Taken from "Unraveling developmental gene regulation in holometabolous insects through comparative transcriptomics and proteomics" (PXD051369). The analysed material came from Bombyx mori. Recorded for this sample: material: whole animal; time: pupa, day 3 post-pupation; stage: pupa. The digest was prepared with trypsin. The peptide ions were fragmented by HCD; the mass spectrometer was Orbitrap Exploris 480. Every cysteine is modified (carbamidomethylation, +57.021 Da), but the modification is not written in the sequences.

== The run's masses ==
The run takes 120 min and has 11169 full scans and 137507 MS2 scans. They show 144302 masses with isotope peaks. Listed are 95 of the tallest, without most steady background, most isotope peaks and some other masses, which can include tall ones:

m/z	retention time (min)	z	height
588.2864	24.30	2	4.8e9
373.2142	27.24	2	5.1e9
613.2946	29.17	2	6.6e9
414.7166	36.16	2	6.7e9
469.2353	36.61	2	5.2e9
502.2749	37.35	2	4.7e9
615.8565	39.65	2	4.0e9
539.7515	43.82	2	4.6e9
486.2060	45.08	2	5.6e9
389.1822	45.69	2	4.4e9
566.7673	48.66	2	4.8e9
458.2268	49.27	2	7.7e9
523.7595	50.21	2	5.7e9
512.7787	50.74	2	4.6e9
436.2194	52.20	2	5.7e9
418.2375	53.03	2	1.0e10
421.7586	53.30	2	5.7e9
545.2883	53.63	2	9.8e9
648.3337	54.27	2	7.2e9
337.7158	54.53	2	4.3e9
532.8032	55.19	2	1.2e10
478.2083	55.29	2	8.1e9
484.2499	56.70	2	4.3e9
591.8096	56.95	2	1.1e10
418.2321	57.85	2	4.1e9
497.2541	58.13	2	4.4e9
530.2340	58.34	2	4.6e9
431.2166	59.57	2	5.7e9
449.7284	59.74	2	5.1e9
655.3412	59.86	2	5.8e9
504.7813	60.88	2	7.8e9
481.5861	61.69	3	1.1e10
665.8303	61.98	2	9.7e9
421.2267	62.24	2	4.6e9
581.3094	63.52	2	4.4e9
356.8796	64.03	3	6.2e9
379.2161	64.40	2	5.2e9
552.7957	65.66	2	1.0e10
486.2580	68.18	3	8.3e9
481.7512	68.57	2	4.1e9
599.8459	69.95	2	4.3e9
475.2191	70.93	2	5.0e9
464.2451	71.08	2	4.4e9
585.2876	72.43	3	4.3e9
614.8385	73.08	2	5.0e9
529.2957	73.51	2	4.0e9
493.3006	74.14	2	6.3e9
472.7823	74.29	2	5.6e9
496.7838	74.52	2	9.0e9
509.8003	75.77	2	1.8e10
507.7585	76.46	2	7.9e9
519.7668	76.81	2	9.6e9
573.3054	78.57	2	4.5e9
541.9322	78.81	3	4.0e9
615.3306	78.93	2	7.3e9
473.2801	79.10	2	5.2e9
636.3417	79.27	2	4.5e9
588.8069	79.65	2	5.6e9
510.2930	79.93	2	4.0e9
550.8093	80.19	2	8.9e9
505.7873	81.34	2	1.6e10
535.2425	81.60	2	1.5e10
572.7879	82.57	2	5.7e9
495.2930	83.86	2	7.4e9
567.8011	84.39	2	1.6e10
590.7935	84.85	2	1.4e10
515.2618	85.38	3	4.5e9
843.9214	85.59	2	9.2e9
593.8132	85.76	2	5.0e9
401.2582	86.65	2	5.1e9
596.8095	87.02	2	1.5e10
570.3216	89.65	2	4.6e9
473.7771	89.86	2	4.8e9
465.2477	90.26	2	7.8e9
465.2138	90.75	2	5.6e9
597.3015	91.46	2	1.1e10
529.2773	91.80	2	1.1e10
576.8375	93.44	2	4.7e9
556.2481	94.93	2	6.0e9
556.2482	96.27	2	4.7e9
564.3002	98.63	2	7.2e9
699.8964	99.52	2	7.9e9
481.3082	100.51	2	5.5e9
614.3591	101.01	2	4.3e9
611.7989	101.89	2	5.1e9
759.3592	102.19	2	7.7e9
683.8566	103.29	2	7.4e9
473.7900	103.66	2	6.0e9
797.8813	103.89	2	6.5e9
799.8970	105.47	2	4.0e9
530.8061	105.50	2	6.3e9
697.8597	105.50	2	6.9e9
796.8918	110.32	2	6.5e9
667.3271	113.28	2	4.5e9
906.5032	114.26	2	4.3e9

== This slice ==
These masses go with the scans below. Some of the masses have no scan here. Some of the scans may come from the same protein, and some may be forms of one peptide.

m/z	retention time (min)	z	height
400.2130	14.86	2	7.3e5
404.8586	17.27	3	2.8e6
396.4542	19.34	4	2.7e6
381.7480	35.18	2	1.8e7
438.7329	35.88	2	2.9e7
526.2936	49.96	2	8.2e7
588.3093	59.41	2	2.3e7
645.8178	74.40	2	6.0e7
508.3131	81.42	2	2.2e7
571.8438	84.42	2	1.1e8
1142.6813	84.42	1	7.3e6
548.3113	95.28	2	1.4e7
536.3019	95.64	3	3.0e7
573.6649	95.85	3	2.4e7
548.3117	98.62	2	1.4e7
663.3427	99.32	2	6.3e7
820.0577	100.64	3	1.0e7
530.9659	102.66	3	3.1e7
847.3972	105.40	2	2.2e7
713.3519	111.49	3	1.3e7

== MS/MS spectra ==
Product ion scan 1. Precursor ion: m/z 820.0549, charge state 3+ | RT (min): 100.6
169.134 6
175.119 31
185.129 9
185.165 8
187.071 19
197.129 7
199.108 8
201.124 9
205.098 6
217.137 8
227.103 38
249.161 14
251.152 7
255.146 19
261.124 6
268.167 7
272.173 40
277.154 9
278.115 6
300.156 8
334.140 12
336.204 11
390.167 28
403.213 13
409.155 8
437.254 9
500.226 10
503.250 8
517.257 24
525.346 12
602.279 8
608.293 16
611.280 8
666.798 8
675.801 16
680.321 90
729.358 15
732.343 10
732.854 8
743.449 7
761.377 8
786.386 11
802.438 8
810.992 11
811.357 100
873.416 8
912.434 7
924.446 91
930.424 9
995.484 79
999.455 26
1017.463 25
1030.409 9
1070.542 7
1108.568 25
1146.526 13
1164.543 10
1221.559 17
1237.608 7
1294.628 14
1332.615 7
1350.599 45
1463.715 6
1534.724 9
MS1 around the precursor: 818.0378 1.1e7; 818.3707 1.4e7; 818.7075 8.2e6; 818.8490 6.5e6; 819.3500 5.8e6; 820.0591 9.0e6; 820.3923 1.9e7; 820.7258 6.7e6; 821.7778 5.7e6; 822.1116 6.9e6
Possible sequences:
1. VVHTYEGSGSFGELALMYNMPR, 99%
Protein: cAMP-dependent protein kinase type II regulatory subunit (100126870, A8WFD8)
Matched peaks: y_1 175.119; int. LA 185.129; int. EG 187.071; int. FG 205.098; y_2-NH3 255.146; y_2 272.173; int. YN 278.115; int. GEL 300.156; int. FGE 334.140; b_3 336.204; y_3 403.213; int. MYN 409.155; b_4 437.254; y_4-NH3 500.226; y_4 517.257; b_12-H2O++ 602.279; b_12++ 611.280; b_13-H2O++ 666.798; b_13++ 675.801; y_5 680.321; b_6 729.358; b_14++ 732.343; b_7 786.386; y_6 811.357; b_8 873.416; b_9-H2O 912.434; y_7 924.446; b_9 930.424; y_8 995.484; b_10-H2O 999.455; b_10 1017.463; y_9 1108.568; b_11-H2O 1146.526; b_11 1164.543; b_12 1221.559; y_10 1237.608; y_11 1294.628; b_13 1350.599; b_15 1534.724

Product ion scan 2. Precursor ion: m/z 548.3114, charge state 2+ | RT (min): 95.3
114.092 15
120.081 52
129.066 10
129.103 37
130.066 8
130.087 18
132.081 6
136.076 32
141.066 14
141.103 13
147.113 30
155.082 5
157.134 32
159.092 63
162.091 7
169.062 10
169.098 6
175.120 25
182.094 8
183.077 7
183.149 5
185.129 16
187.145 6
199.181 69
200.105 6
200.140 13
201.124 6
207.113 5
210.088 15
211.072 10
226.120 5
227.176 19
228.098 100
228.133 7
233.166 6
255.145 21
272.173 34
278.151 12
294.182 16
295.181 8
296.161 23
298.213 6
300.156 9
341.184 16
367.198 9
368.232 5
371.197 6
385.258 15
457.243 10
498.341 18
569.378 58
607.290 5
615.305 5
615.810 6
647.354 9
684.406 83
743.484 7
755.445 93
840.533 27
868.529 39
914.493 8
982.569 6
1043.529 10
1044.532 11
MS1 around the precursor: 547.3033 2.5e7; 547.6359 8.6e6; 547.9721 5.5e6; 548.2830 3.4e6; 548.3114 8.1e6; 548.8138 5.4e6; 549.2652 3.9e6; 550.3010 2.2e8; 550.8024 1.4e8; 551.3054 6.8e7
Possible sequences:
1. [+42.0106]-ANLADALLPR, 85%
2. something unlisted, 15%
Protein: cAMP-dependent protein kinase type II regulatory subunit (100126870, A8WFD8)
Matched peaks: int. LA-CO 157.134; y_1 175.120; int. LA 185.129; int. LL-CO 199.181; a_2 200.105; int. NL-CO 200.140; b_2-H2O 210.088; b_2-NH3 211.072; int. LL 227.176; b_2 228.098; int. NL 228.133; y_2-NH3 255.145; y_2 272.173; int. ALL 298.213; int. LAD 300.156; b_3 341.184; y_3-NH3 368.232; int. LADA 371.197; y_3 385.258; y_4 498.341; y_5 569.378; y_6 684.406; y_7 755.445; y_8 868.529; y_9 982.569

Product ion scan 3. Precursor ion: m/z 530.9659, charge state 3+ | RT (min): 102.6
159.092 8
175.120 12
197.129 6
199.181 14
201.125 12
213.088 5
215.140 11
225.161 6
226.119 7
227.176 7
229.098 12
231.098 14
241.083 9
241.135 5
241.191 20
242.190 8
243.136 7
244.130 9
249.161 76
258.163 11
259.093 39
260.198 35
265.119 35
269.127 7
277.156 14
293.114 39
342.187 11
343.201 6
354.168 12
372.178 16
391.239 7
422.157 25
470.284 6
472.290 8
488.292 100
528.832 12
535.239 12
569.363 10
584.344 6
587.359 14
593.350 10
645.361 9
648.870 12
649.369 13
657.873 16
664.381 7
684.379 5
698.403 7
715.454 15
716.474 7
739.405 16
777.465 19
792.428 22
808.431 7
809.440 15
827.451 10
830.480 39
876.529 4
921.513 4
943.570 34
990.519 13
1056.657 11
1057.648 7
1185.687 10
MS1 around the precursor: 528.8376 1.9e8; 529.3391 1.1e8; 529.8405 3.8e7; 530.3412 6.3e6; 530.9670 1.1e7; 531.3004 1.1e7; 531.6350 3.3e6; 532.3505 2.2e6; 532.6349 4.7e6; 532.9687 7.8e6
Possible sequences:
1. LYEELLDKVPMLK, 99%
Protein: cAMP-dependent protein kinase type II regulatory subunit (100126870, A8WFD8)
Matched peaks: int. VP 197.129; int. LL-CO 199.181; int. EL-CO 215.140; int. LL 227.176; int. EE-CO 231.098; int. EE-H2O 241.083; int. EL 243.136; int. DK 244.130; a_2 249.161; int. EE 259.093; y_2 260.198; int. YE-CO 265.119; b_2 277.156; int. YE 293.114; int. PML 342.187; int. DKV 343.201; int. EEL-H2O 354.168; int. EEL 372.178; y_3 391.239; int. YEE 422.157; y_4-H2O 470.284; y_8++ 472.290; y_4 488.292; y_9++ 528.832; b_4 535.239; y_10-H2O++ 584.344; y_5 587.359; y_10++ 593.350; y_11-H2O++ 648.870; y_11-NH3++ 649.369; y_11++ 657.873; y_6 715.454; y_12++ 739.405; y_7 830.480; y_8 943.570; y_9 1056.657; y_10 1185.687

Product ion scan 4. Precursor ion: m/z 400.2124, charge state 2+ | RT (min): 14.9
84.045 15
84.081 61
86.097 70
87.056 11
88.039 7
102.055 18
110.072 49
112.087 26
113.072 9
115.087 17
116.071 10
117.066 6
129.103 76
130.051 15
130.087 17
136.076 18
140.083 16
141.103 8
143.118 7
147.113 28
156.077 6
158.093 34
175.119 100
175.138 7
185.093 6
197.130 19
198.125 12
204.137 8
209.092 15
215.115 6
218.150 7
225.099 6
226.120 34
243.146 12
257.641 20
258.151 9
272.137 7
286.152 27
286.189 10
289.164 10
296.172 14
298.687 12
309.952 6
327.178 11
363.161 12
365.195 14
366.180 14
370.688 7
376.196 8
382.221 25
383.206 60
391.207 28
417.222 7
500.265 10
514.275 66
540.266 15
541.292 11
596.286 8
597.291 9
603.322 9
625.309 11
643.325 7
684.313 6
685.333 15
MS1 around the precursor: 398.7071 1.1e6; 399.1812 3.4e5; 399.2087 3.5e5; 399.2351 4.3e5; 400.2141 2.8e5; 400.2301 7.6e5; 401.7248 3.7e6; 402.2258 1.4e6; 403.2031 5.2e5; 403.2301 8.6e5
Possible sequences:
1. [+42.0106]-SRPQGGR, 95%
Protein: cAMP-dependent protein kinase type II regulatory subunit (100126870, A8WFD8)
Matched peaks: immonium Q-NH3 84.045; a_1 102.055; immonium R-NH3 112.087; b_1 130.051; y_1-NH3 158.093; y_1 175.119; y_2-NH3 215.115; y_5++ 257.641; y_3-NH3 272.137; b_2 286.152; y_3 289.164; y_6-NH3++ 327.178; b_3-H2O 365.195; b_3-NH3 366.180; int. RPQ 382.221; b_3 383.206; prec-H2O++ 391.207; y_4 417.222; y_5 514.275; b_6 625.309

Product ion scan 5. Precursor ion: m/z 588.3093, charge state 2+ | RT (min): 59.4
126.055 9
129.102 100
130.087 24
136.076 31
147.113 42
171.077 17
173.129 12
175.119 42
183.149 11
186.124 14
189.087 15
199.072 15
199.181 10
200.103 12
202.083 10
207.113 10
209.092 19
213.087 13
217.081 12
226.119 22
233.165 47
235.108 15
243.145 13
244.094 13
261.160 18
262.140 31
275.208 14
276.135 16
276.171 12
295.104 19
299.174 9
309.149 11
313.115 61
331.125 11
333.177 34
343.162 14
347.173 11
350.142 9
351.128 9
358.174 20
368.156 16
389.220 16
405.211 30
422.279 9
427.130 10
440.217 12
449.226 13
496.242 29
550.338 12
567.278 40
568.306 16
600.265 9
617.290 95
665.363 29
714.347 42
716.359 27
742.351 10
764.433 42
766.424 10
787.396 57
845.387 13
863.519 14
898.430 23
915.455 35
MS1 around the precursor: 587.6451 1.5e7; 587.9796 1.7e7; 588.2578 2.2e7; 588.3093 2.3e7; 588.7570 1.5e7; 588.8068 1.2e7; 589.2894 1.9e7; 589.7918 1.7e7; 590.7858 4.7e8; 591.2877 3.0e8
Possible sequences:
1. LFQAVPDTER, 99%
Protein: Serine/threonine-protein phosphatase (Q1HPV3)
Matched peaks: y_1 175.119; a_2 233.165; b_2 261.160; int. QAV 299.174; y_5++ 309.149; int. FQA 347.173; b_3 389.220; y_3 405.211; y_8-H2O++ 449.226; y_5-NH3 600.265; y_5 617.290; y_6 716.359; y_7 787.396; y_8-NH3 898.430; y_8 915.455
Probably mixed in: NKDPLNDTVVDQFKK [z=3] - y_1 147.113; b_2 243.145; y_2 275.208; b_3 358.174; y_3 422.279; y_4 550.338; b_5 568.306; y_5 665.363; y_6 764.433

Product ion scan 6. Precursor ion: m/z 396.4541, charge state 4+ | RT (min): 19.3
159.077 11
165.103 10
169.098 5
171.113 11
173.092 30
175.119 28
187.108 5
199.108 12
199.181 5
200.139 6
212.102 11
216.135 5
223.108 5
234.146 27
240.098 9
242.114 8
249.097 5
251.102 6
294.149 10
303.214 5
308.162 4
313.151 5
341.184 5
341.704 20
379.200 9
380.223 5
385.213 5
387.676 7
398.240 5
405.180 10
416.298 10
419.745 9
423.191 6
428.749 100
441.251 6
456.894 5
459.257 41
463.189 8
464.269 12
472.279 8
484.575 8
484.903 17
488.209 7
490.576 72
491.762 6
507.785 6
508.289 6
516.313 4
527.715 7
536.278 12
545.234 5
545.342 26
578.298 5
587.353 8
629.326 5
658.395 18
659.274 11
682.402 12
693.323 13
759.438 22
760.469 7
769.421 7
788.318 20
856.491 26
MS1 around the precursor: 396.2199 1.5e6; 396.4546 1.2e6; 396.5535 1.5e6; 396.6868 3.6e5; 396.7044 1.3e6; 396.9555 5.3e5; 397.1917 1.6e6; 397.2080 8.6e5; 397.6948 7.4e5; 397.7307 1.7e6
Possible sequences:
1. ITRDDGNEHEIKR, 99%
Protein: cAMP-dependent protein kinase type II regulatory subunit (100126870, A8WFD8)
Matched peaks: y_1 175.119; y_3-NH3++ 200.139; y_2 303.214; y_5++ 341.704; y_3 416.298; y_11+++ 456.894; int. TRDD 488.209; y_12+++ 490.576; y_8++ 491.762; int. HEIK 508.289; y_4 545.342; y_5 682.402
Probably mixed in: TASAPTAKPGSAK [z=3] - b_2 173.092; y_5 459.257; y_6 587.353; y_8 759.438; y_9 856.491

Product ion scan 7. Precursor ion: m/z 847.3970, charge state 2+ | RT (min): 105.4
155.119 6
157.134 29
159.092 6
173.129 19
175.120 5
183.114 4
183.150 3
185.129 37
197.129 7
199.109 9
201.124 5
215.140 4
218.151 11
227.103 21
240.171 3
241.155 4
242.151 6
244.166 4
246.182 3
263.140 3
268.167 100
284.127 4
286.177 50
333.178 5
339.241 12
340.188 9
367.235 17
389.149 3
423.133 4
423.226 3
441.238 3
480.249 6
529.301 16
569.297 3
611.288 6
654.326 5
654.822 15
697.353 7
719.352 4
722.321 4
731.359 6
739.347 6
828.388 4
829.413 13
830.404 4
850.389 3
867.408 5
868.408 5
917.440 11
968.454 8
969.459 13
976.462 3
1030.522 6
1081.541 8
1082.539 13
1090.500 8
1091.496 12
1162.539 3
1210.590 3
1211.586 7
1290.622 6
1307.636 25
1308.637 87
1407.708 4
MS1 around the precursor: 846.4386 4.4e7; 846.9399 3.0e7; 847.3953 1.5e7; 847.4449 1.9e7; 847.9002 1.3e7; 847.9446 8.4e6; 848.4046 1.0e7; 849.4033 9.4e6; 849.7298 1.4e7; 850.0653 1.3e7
Possible sequences:
1. GAFCDLLWSDPADVK, 90%
Protein: Serine/threonine-protein phosphatase (Q1HPV3)
Matched peaks: immonium W 159.092; y_2 246.182; y_5 529.301; y_7 731.359; y_8 917.440; y_9 1030.522
Probably mixed in: ALTVPELTQQMFDAK [z=2] - b_2 185.129; y_2 218.151; b_3 286.177; y_3 333.178; y_4 480.249; y_5 611.288; y_6 739.347; y_7 867.408; y_8 968.454; y_9 1081.541; y_11 1307.636

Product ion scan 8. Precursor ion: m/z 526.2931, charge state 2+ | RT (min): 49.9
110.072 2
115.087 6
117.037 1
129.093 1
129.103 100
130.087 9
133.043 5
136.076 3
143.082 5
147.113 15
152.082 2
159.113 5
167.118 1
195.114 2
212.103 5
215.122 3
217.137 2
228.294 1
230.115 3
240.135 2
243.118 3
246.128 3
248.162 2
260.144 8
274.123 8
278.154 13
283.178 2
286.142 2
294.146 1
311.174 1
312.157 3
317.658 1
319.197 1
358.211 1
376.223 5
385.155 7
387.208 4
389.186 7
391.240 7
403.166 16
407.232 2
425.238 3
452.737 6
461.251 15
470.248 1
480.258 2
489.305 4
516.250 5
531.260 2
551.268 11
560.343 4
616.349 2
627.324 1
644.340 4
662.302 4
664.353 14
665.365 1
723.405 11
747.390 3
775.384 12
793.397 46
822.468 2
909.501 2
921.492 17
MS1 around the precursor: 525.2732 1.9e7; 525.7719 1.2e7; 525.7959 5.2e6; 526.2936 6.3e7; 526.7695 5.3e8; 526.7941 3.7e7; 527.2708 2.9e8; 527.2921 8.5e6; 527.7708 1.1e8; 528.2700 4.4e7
Possible sequences:
1. AASVYAIGATK, 99%
Protein: cAMP-dependent protein kinase type II regulatory subunit (100126870, A8WFD8)
Matched peaks: a_2 115.087; y_1-H2O 129.103; y_1-NH3 130.087; immonium Y 136.076; b_2 143.082; y_1 147.113; b_3-H2O 212.103; b_3 230.115; y_2 248.162; b_4-H2O 311.174; y_3 319.197; y_4-H2O 358.211; y_4 376.223; y_5 489.305; y_6 560.343; y_7 723.405; y_8 822.468; y_9 909.501
Probably mixed in: MKELCIMK [z=2] - b_2 260.144; y_2 278.154; b_3 389.186; y_3 391.240; y_4 551.268; b_5 662.302; y_5 664.353; b_6 775.384; y_6 793.397; y_7 921.492

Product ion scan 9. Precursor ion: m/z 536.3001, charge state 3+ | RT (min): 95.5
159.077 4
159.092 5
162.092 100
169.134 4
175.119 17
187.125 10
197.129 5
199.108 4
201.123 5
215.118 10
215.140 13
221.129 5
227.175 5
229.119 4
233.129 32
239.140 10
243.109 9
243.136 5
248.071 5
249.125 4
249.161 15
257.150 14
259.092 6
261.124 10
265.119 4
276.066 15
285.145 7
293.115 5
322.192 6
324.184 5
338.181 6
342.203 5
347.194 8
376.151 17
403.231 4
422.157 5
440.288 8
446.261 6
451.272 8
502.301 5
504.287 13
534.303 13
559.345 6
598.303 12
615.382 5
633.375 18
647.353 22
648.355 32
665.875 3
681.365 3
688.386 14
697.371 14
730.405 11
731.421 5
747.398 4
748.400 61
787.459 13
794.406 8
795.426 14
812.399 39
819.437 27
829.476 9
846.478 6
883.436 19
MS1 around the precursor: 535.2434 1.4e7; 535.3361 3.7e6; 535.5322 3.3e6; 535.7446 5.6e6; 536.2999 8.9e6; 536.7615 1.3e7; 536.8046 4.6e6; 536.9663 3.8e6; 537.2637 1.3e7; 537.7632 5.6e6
Compared with scan 3, the neutral mass is about 16.00 Da heavier. Shifted by that mass, divided by the ion's charge: that scan's y_4 to 504.287, y_7 to 846.478, y_11++ to 665.875, y_12++ to 747.398.
Possible sequences:
1. LYEELLDKVPM[+15.9949]LK, 90%
Protein: cAMP-dependent protein kinase type II regulatory subunit (100126870, A8WFD8)
Matched peaks: a_2 249.161; y_4-CH4SO 440.288; y_4 504.287; y_11++ 665.875; y_12++ 747.398; y_7 846.478

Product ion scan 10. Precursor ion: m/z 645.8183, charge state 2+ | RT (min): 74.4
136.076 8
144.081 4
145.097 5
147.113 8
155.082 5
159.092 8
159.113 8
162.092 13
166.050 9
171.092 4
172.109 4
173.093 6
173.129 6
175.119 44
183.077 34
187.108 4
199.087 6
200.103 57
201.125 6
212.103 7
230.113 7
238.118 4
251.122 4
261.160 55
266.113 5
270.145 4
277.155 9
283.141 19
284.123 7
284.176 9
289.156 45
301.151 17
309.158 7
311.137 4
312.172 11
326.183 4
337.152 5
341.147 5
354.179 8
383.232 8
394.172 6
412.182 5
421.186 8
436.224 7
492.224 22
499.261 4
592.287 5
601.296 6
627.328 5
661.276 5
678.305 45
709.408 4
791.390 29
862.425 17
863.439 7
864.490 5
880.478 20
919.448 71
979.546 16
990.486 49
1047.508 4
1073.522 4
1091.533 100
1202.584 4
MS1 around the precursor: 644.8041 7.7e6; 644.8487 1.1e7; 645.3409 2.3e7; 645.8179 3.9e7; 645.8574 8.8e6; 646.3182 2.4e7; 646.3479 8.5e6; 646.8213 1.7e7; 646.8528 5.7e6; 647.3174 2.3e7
Possible sequences:
1. AQTAGALWAMDR, 99%
Protein: cAMP-dependent protein kinase type II regulatory subunit (100126870, A8WFD8)
Matched peaks: int. TA-CO 145.097; int. TA-H2O 155.082; immonium W 159.092; a_2 172.109; int. TA 173.093; y_1 175.119; b_2-NH3 183.077; b_2 200.103; int. QT-H2O 212.103; int. QT 230.113; b_3-H2O 283.141; b_3-NH3 284.123; b_3 301.151; b_4-H2O 354.179; b_5-NH3 412.182; y_3 421.186; y_4 492.224; y_11-H2O++ 601.296; y_5-NH3 661.276; y_5 678.305; y_6 791.390; y_7 862.425; y_8 919.448; y_9 990.486; y_10-H2O 1073.522; y_10 1091.533

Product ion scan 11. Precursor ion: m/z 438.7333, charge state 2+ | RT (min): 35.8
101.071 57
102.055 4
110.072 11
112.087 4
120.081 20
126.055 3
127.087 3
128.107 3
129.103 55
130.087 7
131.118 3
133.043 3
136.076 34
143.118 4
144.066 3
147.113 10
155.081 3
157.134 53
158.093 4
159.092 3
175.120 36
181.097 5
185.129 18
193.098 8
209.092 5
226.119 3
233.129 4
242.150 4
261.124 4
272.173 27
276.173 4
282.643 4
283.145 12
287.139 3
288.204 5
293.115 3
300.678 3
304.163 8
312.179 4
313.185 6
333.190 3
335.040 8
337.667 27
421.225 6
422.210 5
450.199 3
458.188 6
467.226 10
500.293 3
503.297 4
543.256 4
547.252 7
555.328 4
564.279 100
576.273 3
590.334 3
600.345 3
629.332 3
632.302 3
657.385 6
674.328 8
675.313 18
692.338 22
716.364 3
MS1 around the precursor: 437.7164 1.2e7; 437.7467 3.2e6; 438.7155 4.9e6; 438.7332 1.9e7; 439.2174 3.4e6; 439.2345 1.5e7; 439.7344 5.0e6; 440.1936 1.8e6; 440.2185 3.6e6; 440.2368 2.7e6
Possible sequences:
1. ALQPYER, 98%
Protein: cAMP-dependent protein kinase type II regulatory subunit (100126870, A8WFD8)
Matched peaks: immonium Q 101.071; immonium E 102.055; immonium R-NH3 112.087; immonium Y 136.076; a_2 157.134; y_1-NH3 158.093; y_1 175.120; b_2 185.129; int. QP 226.119; int. PY-CO 233.129; int. LQ 242.150; int. PY 261.124; y_4++ 282.643; y_2-NH3 287.139; int. YE 293.115; y_2 304.163; b_3 313.185; y_5-H2O++ 337.667; y_3-NH3 450.199; y_3 467.226; y_4-NH3 547.252; y_4 564.279; y_5-H2O 674.328; y_5-NH3 675.313; y_5 692.338

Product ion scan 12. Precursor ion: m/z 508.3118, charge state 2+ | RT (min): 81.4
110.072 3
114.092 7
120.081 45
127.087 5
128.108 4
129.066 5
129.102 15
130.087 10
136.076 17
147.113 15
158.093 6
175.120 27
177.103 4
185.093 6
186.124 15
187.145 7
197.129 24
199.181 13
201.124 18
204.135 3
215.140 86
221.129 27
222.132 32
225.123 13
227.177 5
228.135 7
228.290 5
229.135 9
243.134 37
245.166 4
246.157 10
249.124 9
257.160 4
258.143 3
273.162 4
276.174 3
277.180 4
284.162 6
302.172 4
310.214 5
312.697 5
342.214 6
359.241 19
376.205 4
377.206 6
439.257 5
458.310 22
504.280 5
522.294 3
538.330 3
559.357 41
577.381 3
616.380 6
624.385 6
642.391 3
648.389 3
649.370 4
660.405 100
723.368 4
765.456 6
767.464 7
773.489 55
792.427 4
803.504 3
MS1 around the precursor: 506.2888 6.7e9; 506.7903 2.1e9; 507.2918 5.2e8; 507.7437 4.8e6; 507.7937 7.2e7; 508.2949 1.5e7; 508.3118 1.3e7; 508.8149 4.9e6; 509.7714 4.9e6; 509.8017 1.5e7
Possible sequences:
1. ELITTVLAR, 99%
Protein: AP complex subunit sigma (692921, Q2F5U0)
Matched peaks: y_1-NH3 158.093; y_1 175.120; int. LI-CO 199.181; int. TV 201.124; a_2 215.140; b_2-H2O 225.123; int. LI 227.177; b_2 243.134; y_2 246.157; int. TTV-H2O 284.162; int. TTV 302.172; y_3-NH3 342.214; y_3 359.241; b_4-H2O 439.257; y_4 458.310; y_5 559.357; y_6-H2O 642.391; y_6 660.405; y_7 773.489

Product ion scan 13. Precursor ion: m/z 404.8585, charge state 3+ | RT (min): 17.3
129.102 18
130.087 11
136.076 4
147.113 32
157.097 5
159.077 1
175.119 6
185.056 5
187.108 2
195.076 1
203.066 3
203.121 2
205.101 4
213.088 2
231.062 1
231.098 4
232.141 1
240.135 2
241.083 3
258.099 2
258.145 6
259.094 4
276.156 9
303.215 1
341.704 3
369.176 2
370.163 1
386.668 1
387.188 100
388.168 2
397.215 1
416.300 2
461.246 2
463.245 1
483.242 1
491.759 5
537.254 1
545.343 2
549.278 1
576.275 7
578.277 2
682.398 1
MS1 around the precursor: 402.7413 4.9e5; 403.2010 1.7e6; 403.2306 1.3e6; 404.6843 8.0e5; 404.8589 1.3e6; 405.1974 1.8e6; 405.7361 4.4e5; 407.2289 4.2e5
Relative to scan 6, the neutral mass is about 370.23 Da lighter. The peaks in common include that scan's y_1, y_2, y_3, y_4, y_5, y_5++ and y_8++.
Possible sequences:
1. DDGNEHEIKR, 90%
Protein: cAMP-dependent protein kinase type II regulatory subunit (100126870, A8WFD8)
Matched peaks: y_1 175.119; a_2 203.066; b_2 231.062; y_2 303.215; y_5++ 341.704; y_3 416.300; y_7++ 463.245; y_8-NH3++ 483.242; y_8++ 491.759; y_4 545.343; y_9++ 549.278; y_5 682.398

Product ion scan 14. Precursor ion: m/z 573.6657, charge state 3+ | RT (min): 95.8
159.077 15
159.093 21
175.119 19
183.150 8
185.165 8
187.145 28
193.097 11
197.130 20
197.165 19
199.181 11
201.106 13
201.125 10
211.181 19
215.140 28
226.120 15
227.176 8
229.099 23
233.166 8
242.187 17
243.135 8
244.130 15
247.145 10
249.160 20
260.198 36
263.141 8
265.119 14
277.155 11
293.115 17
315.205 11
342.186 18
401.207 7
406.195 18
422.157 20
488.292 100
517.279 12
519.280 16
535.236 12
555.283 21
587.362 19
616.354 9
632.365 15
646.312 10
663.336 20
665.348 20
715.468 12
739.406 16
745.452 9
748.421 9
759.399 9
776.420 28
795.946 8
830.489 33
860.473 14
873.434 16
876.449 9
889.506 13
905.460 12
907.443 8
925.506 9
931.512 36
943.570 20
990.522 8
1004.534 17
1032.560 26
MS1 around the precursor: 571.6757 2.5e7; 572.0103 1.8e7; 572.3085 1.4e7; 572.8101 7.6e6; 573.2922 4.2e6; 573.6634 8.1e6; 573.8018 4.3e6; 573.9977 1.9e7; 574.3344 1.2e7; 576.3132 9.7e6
Relative to scan 3, the neutral mass is about 128.10 Da heavier. The peaks in common include scan 3's y_2, y_4, y_5, y_7, y_8 and y_12++. Shifted by that mass: scan 3's b_4 to 663.336 (b_5 here).
Possible sequences:
1. KLYEELLDKVPMLK, 99%
Protein: cAMP-dependent protein kinase type II regulatory subunit (100126870, A8WFD8)
Matched peaks: b_2 242.187; y_2 260.198; int. PML 342.186; int. YEE 422.157; y_4 488.292; y_5 587.362; b_10++ 616.354; b_5-NH3 646.312; b_5 663.336; y_12++ 739.406; b_6-NH3 759.399; b_6 776.420; y_13++ 795.946; y_7 830.489; b_7 889.506; y_8 943.570; b_8 1004.534

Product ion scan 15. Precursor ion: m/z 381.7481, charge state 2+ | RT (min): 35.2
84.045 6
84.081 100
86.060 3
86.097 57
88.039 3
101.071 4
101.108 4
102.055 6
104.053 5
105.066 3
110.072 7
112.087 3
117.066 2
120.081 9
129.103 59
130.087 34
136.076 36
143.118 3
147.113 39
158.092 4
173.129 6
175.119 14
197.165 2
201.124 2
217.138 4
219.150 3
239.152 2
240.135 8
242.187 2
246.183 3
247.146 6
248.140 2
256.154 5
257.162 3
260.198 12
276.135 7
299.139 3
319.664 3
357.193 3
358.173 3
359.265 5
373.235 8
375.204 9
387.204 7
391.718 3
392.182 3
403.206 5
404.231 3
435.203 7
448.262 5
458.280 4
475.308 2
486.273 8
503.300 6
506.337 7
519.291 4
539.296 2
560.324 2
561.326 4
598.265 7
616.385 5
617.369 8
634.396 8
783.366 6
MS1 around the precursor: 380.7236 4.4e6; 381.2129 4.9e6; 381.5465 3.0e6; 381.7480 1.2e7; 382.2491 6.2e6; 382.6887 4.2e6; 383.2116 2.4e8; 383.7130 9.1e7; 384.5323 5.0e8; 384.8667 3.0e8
Possible sequences:
1. KGALFVK, 25%
2. something unlisted, 75%
Protein: Large ribosomal subunit protein uL22m (101745675, A0A8R1WIB7), if the peptide is right
Matched peaks: immonium K-NH3 84.081; immonium L/I 86.097; a_1 101.108; immonium F 120.081; y_1-H2O 129.103; y_1-NH3 130.087; y_1 147.113; b_3-H2O 239.152; b_3-NH3 240.135; y_2 246.183; b_3 257.162; prec-NH3++ 373.235; y_4 506.337; b_6 616.385; y_6-NH3 617.369; y_6 634.396

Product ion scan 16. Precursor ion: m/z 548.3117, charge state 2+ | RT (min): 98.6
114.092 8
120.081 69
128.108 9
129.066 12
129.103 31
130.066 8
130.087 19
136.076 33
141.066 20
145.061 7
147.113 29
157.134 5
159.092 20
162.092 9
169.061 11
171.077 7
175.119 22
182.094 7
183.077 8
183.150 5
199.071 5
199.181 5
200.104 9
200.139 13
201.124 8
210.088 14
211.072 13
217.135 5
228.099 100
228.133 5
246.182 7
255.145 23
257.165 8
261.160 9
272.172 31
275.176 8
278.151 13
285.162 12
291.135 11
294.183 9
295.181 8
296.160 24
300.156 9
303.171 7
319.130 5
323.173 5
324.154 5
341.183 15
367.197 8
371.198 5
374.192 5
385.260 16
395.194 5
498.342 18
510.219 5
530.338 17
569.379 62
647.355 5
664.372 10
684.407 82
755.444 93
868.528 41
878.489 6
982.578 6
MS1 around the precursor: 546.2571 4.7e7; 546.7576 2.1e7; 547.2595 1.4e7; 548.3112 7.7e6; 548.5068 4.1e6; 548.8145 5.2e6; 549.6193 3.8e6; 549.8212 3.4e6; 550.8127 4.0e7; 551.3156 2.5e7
Same precursor as scan 2, but 3 min later. Shared peaks include that scan's y_2, y_3, y_4, y_5, y_6, y_7, y_8 and y_9.
Possible sequences:
1. [+42.0106]-ANLADALLPR, 55%
2. something unlisted, 45%
Protein: cAMP-dependent protein kinase type II regulatory subunit (100126870, A8WFD8), if the peptide is right
Matched peaks: y_1 175.119; a_2 200.104; b_2-H2O 210.088; b_2-NH3 211.072; b_2 228.099; y_2-NH3 255.145; y_2 272.172; int. LAD 300.156; b_3-H2O 323.173; b_3-NH3 324.154; b_3 341.183; y_3 385.260; b_4-NH3 395.194; y_4 498.342; b_5-NH3 510.219; y_5 569.379; y_6 684.407; y_7 755.444; y_8 868.528; y_9 982.578

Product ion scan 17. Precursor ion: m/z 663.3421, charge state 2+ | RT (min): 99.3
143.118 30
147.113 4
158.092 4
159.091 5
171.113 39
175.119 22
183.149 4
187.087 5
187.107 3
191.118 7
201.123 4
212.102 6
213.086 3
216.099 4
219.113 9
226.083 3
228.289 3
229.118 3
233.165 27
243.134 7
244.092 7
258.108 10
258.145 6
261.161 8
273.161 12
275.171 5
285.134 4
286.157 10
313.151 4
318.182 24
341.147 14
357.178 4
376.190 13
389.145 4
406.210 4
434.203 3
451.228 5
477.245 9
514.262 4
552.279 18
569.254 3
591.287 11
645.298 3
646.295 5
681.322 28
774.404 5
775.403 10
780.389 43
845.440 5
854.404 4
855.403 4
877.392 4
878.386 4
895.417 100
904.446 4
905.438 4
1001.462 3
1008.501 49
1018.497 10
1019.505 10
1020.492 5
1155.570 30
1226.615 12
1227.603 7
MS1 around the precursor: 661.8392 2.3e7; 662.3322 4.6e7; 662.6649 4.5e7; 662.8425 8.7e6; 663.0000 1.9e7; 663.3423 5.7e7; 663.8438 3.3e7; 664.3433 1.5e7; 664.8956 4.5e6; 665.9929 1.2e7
Possible sequences:
1. VAFLDVETFER, 99%
Protein: cAMP-dependent protein kinase type II regulatory subunit (100126870, A8WFD8)
Matched peaks: a_2 143.118; y_1-NH3 158.092; b_2 171.113; y_1 175.119; int. AF-CO 191.118; int. LD-CO 201.123; int. AF 219.113; int. LD 229.118; int. FL-CO 233.165; int. FL 261.161; b_3 318.182; int. FLD 376.190; y_3-NH3 434.203; y_3 451.228; y_4 552.279; y_5 681.322; b_7 774.404; y_6 780.389; y_7-NH3 878.386; y_7 895.417; y_8 1008.501; y_9 1155.570; y_10 1226.615
Probably mixed in: VWLDPNEINEIANTNSR [z=3] - b_2 286.157; y_4 477.245; y_5 591.287; y_7 775.403; b_7 854.404; y_8 904.446; y_9 1018.497

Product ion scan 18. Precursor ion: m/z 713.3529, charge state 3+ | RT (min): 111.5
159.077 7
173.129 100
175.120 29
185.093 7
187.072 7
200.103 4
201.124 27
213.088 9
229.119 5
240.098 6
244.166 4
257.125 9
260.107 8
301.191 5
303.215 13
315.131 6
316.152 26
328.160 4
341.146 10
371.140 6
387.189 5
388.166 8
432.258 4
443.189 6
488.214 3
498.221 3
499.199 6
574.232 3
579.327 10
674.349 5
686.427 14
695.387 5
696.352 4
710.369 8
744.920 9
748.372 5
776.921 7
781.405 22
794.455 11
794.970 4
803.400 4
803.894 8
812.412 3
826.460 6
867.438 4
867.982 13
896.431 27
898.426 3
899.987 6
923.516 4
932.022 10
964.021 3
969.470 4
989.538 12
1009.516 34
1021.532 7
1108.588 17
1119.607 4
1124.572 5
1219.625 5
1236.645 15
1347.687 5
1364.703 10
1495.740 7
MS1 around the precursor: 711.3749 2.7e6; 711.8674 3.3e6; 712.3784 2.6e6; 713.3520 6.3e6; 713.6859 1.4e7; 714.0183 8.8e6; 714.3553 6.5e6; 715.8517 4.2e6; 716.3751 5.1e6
Possible sequences:
1. SLDAQQMQQVLDAMFEKR, 99%
Protein: cAMP-dependent protein kinase type II regulatory subunit (100126870, A8WFD8)
Matched peaks: int. DA-CO 159.077; a_2 173.129; y_1 175.120; int. DA 187.072; int. AQ 200.103; b_2 201.124; int. LD 229.119; int. QQ 257.125; int. QM 260.107; y_2 303.215; int. DAQ 315.131; b_3 316.152; int. AQQ 328.160; b_4 387.189; int. QQM 388.166; y_3 432.258; int. DAQQ 443.189; b_5-NH3 498.221; y_4 579.327; y_5 710.369; y_12++ 748.372; y_6 781.405; y_13-H2O++ 803.400; y_13-NH3++ 803.894; y_13++ 812.412; y_7 896.431; y_16++ 969.470; y_8 1009.516; y_9 1108.588; y_10-NH3 1219.625; y_10 1236.645; y_11-NH3 1347.687; y_11 1364.703; y_12 1495.740

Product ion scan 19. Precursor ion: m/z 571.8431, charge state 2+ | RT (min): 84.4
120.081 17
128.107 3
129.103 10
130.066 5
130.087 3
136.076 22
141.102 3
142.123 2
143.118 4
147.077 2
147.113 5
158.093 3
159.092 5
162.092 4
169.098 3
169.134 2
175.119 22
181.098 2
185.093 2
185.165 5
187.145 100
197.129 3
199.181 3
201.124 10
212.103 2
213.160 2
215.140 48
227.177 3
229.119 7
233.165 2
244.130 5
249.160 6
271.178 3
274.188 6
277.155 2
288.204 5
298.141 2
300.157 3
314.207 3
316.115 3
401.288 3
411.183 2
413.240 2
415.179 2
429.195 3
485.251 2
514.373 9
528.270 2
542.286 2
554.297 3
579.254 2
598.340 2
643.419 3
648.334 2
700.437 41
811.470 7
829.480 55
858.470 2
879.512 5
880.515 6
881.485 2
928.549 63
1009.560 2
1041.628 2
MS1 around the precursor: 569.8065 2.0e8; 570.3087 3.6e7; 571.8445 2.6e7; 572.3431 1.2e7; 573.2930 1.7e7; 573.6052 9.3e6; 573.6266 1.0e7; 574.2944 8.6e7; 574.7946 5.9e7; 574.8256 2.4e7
Possible sequences:
1. TLVEGELIIR, 99%
Protein: cAMP-dependent protein kinase type II regulatory subunit (100126870, A8WFD8)
Matched peaks: y_1-NH3 158.093; y_1 175.119; int. LV-CO 185.165; a_2 187.145; b_2-H2O 197.129; int. LI-CO 199.181; int. VE-CO 201.124; int. LV 213.160; b_2 215.140; int. LI 227.177; int. VE 229.119; y_2-NH3 271.178; y_2 288.204; int. GEL 300.157; b_3 314.207; int. EGE 316.115; y_3 401.288; int. GELI 413.240; y_4 514.373; y_5 643.419; y_6 700.437; y_7-H2O 811.470; y_7 829.480; y_8 928.549; y_9 1041.628

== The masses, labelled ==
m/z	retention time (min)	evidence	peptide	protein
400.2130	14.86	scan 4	[+42.0106]-SRPQGGR	cAMP-dependent protein kinase type II regulatory subunit (A8WFD8)
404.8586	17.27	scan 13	DDGNEHEIKR	cAMP-dependent protein kinase type II regulatory subunit (A8WFD8)
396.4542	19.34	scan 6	ITRDDGNEHEIKR	cAMP-dependent protein kinase type II regulatory subunit (A8WFD8)
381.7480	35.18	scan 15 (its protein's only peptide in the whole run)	KGALFVK (only a guess)	Large ribosomal subunit protein uL22m (A0A8R1WIB7), if the peptide is right (rests on one peptide)
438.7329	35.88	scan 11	ALQPYER	cAMP-dependent protein kinase type II regulatory subunit (A8WFD8)
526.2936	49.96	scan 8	AASVYAIGATK	cAMP-dependent protein kinase type II regulatory subunit (A8WFD8)
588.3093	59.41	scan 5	LFQAVPDTER	Serine/threonine-protein phosphatase (Q1HPV3)
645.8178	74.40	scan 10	AQTAGALWAMDR	cAMP-dependent protein kinase type II regulatory subunit (A8WFD8)
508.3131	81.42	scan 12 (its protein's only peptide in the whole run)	ELITTVLAR	AP complex subunit sigma (Q2F5U0) (rests on one peptide)
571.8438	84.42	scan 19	TLVEGELIIR	cAMP-dependent protein kinase type II regulatory subunit (A8WFD8)
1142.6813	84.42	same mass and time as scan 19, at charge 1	TLVEGELIIR	cAMP-dependent protein kinase type II regulatory subunit (A8WFD8)
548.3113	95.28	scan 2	[+42.0106]-ANLADALLPR	cAMP-dependent protein kinase type II regulatory subunit (A8WFD8)
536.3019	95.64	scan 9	LYEELLDKVPM[+15.9949]LK	cAMP-dependent protein kinase type II regulatory subunit (A8WFD8)
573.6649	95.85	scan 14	KLYEELLDKVPMLK	cAMP-dependent protein kinase type II regulatory subunit (A8WFD8)
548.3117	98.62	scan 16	[+42.0106]-ANLADALLPR (uncertain)	cAMP-dependent protein kinase type II regulatory subunit (A8WFD8), if the peptide is right
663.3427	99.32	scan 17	VAFLDVETFER	cAMP-dependent protein kinase type II regulatory subunit (A8WFD8)
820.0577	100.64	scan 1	VVHTYEGSGSFGELALMYNMPR	cAMP-dependent protein kinase type II regulatory subunit (A8WFD8)
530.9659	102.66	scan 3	LYEELLDKVPMLK	cAMP-dependent protein kinase type II regulatory subunit (A8WFD8)
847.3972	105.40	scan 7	GAFCDLLWSDPADVK	Serine/threonine-protein phosphatase (Q1HPV3)
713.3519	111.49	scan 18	SLDAQQMQQVLDAMFEKR	cAMP-dependent protein kinase type II regulatory subunit (A8WFD8)

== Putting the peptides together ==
- Scans 1, 2, 3, 4, 6, 8, 9, 10, 11, 13, 14, 17, 18 and 19: 13 peptides of cAMP-dependent protein kinase type II regulatory subunit (100126870, A8WFD8). These scans cover residues 2-8, 127-144, 182-203, 209-220, 236-276, 296-308 and 327-348 of its 382 residues. Scan 16 may belong here too.
- Scans 5 and 7: 2 peptides of Serine/threonine-protein phosphatase (Q1HPV3). These scans cover residues 187-201 and 282-291 of its 303 residues.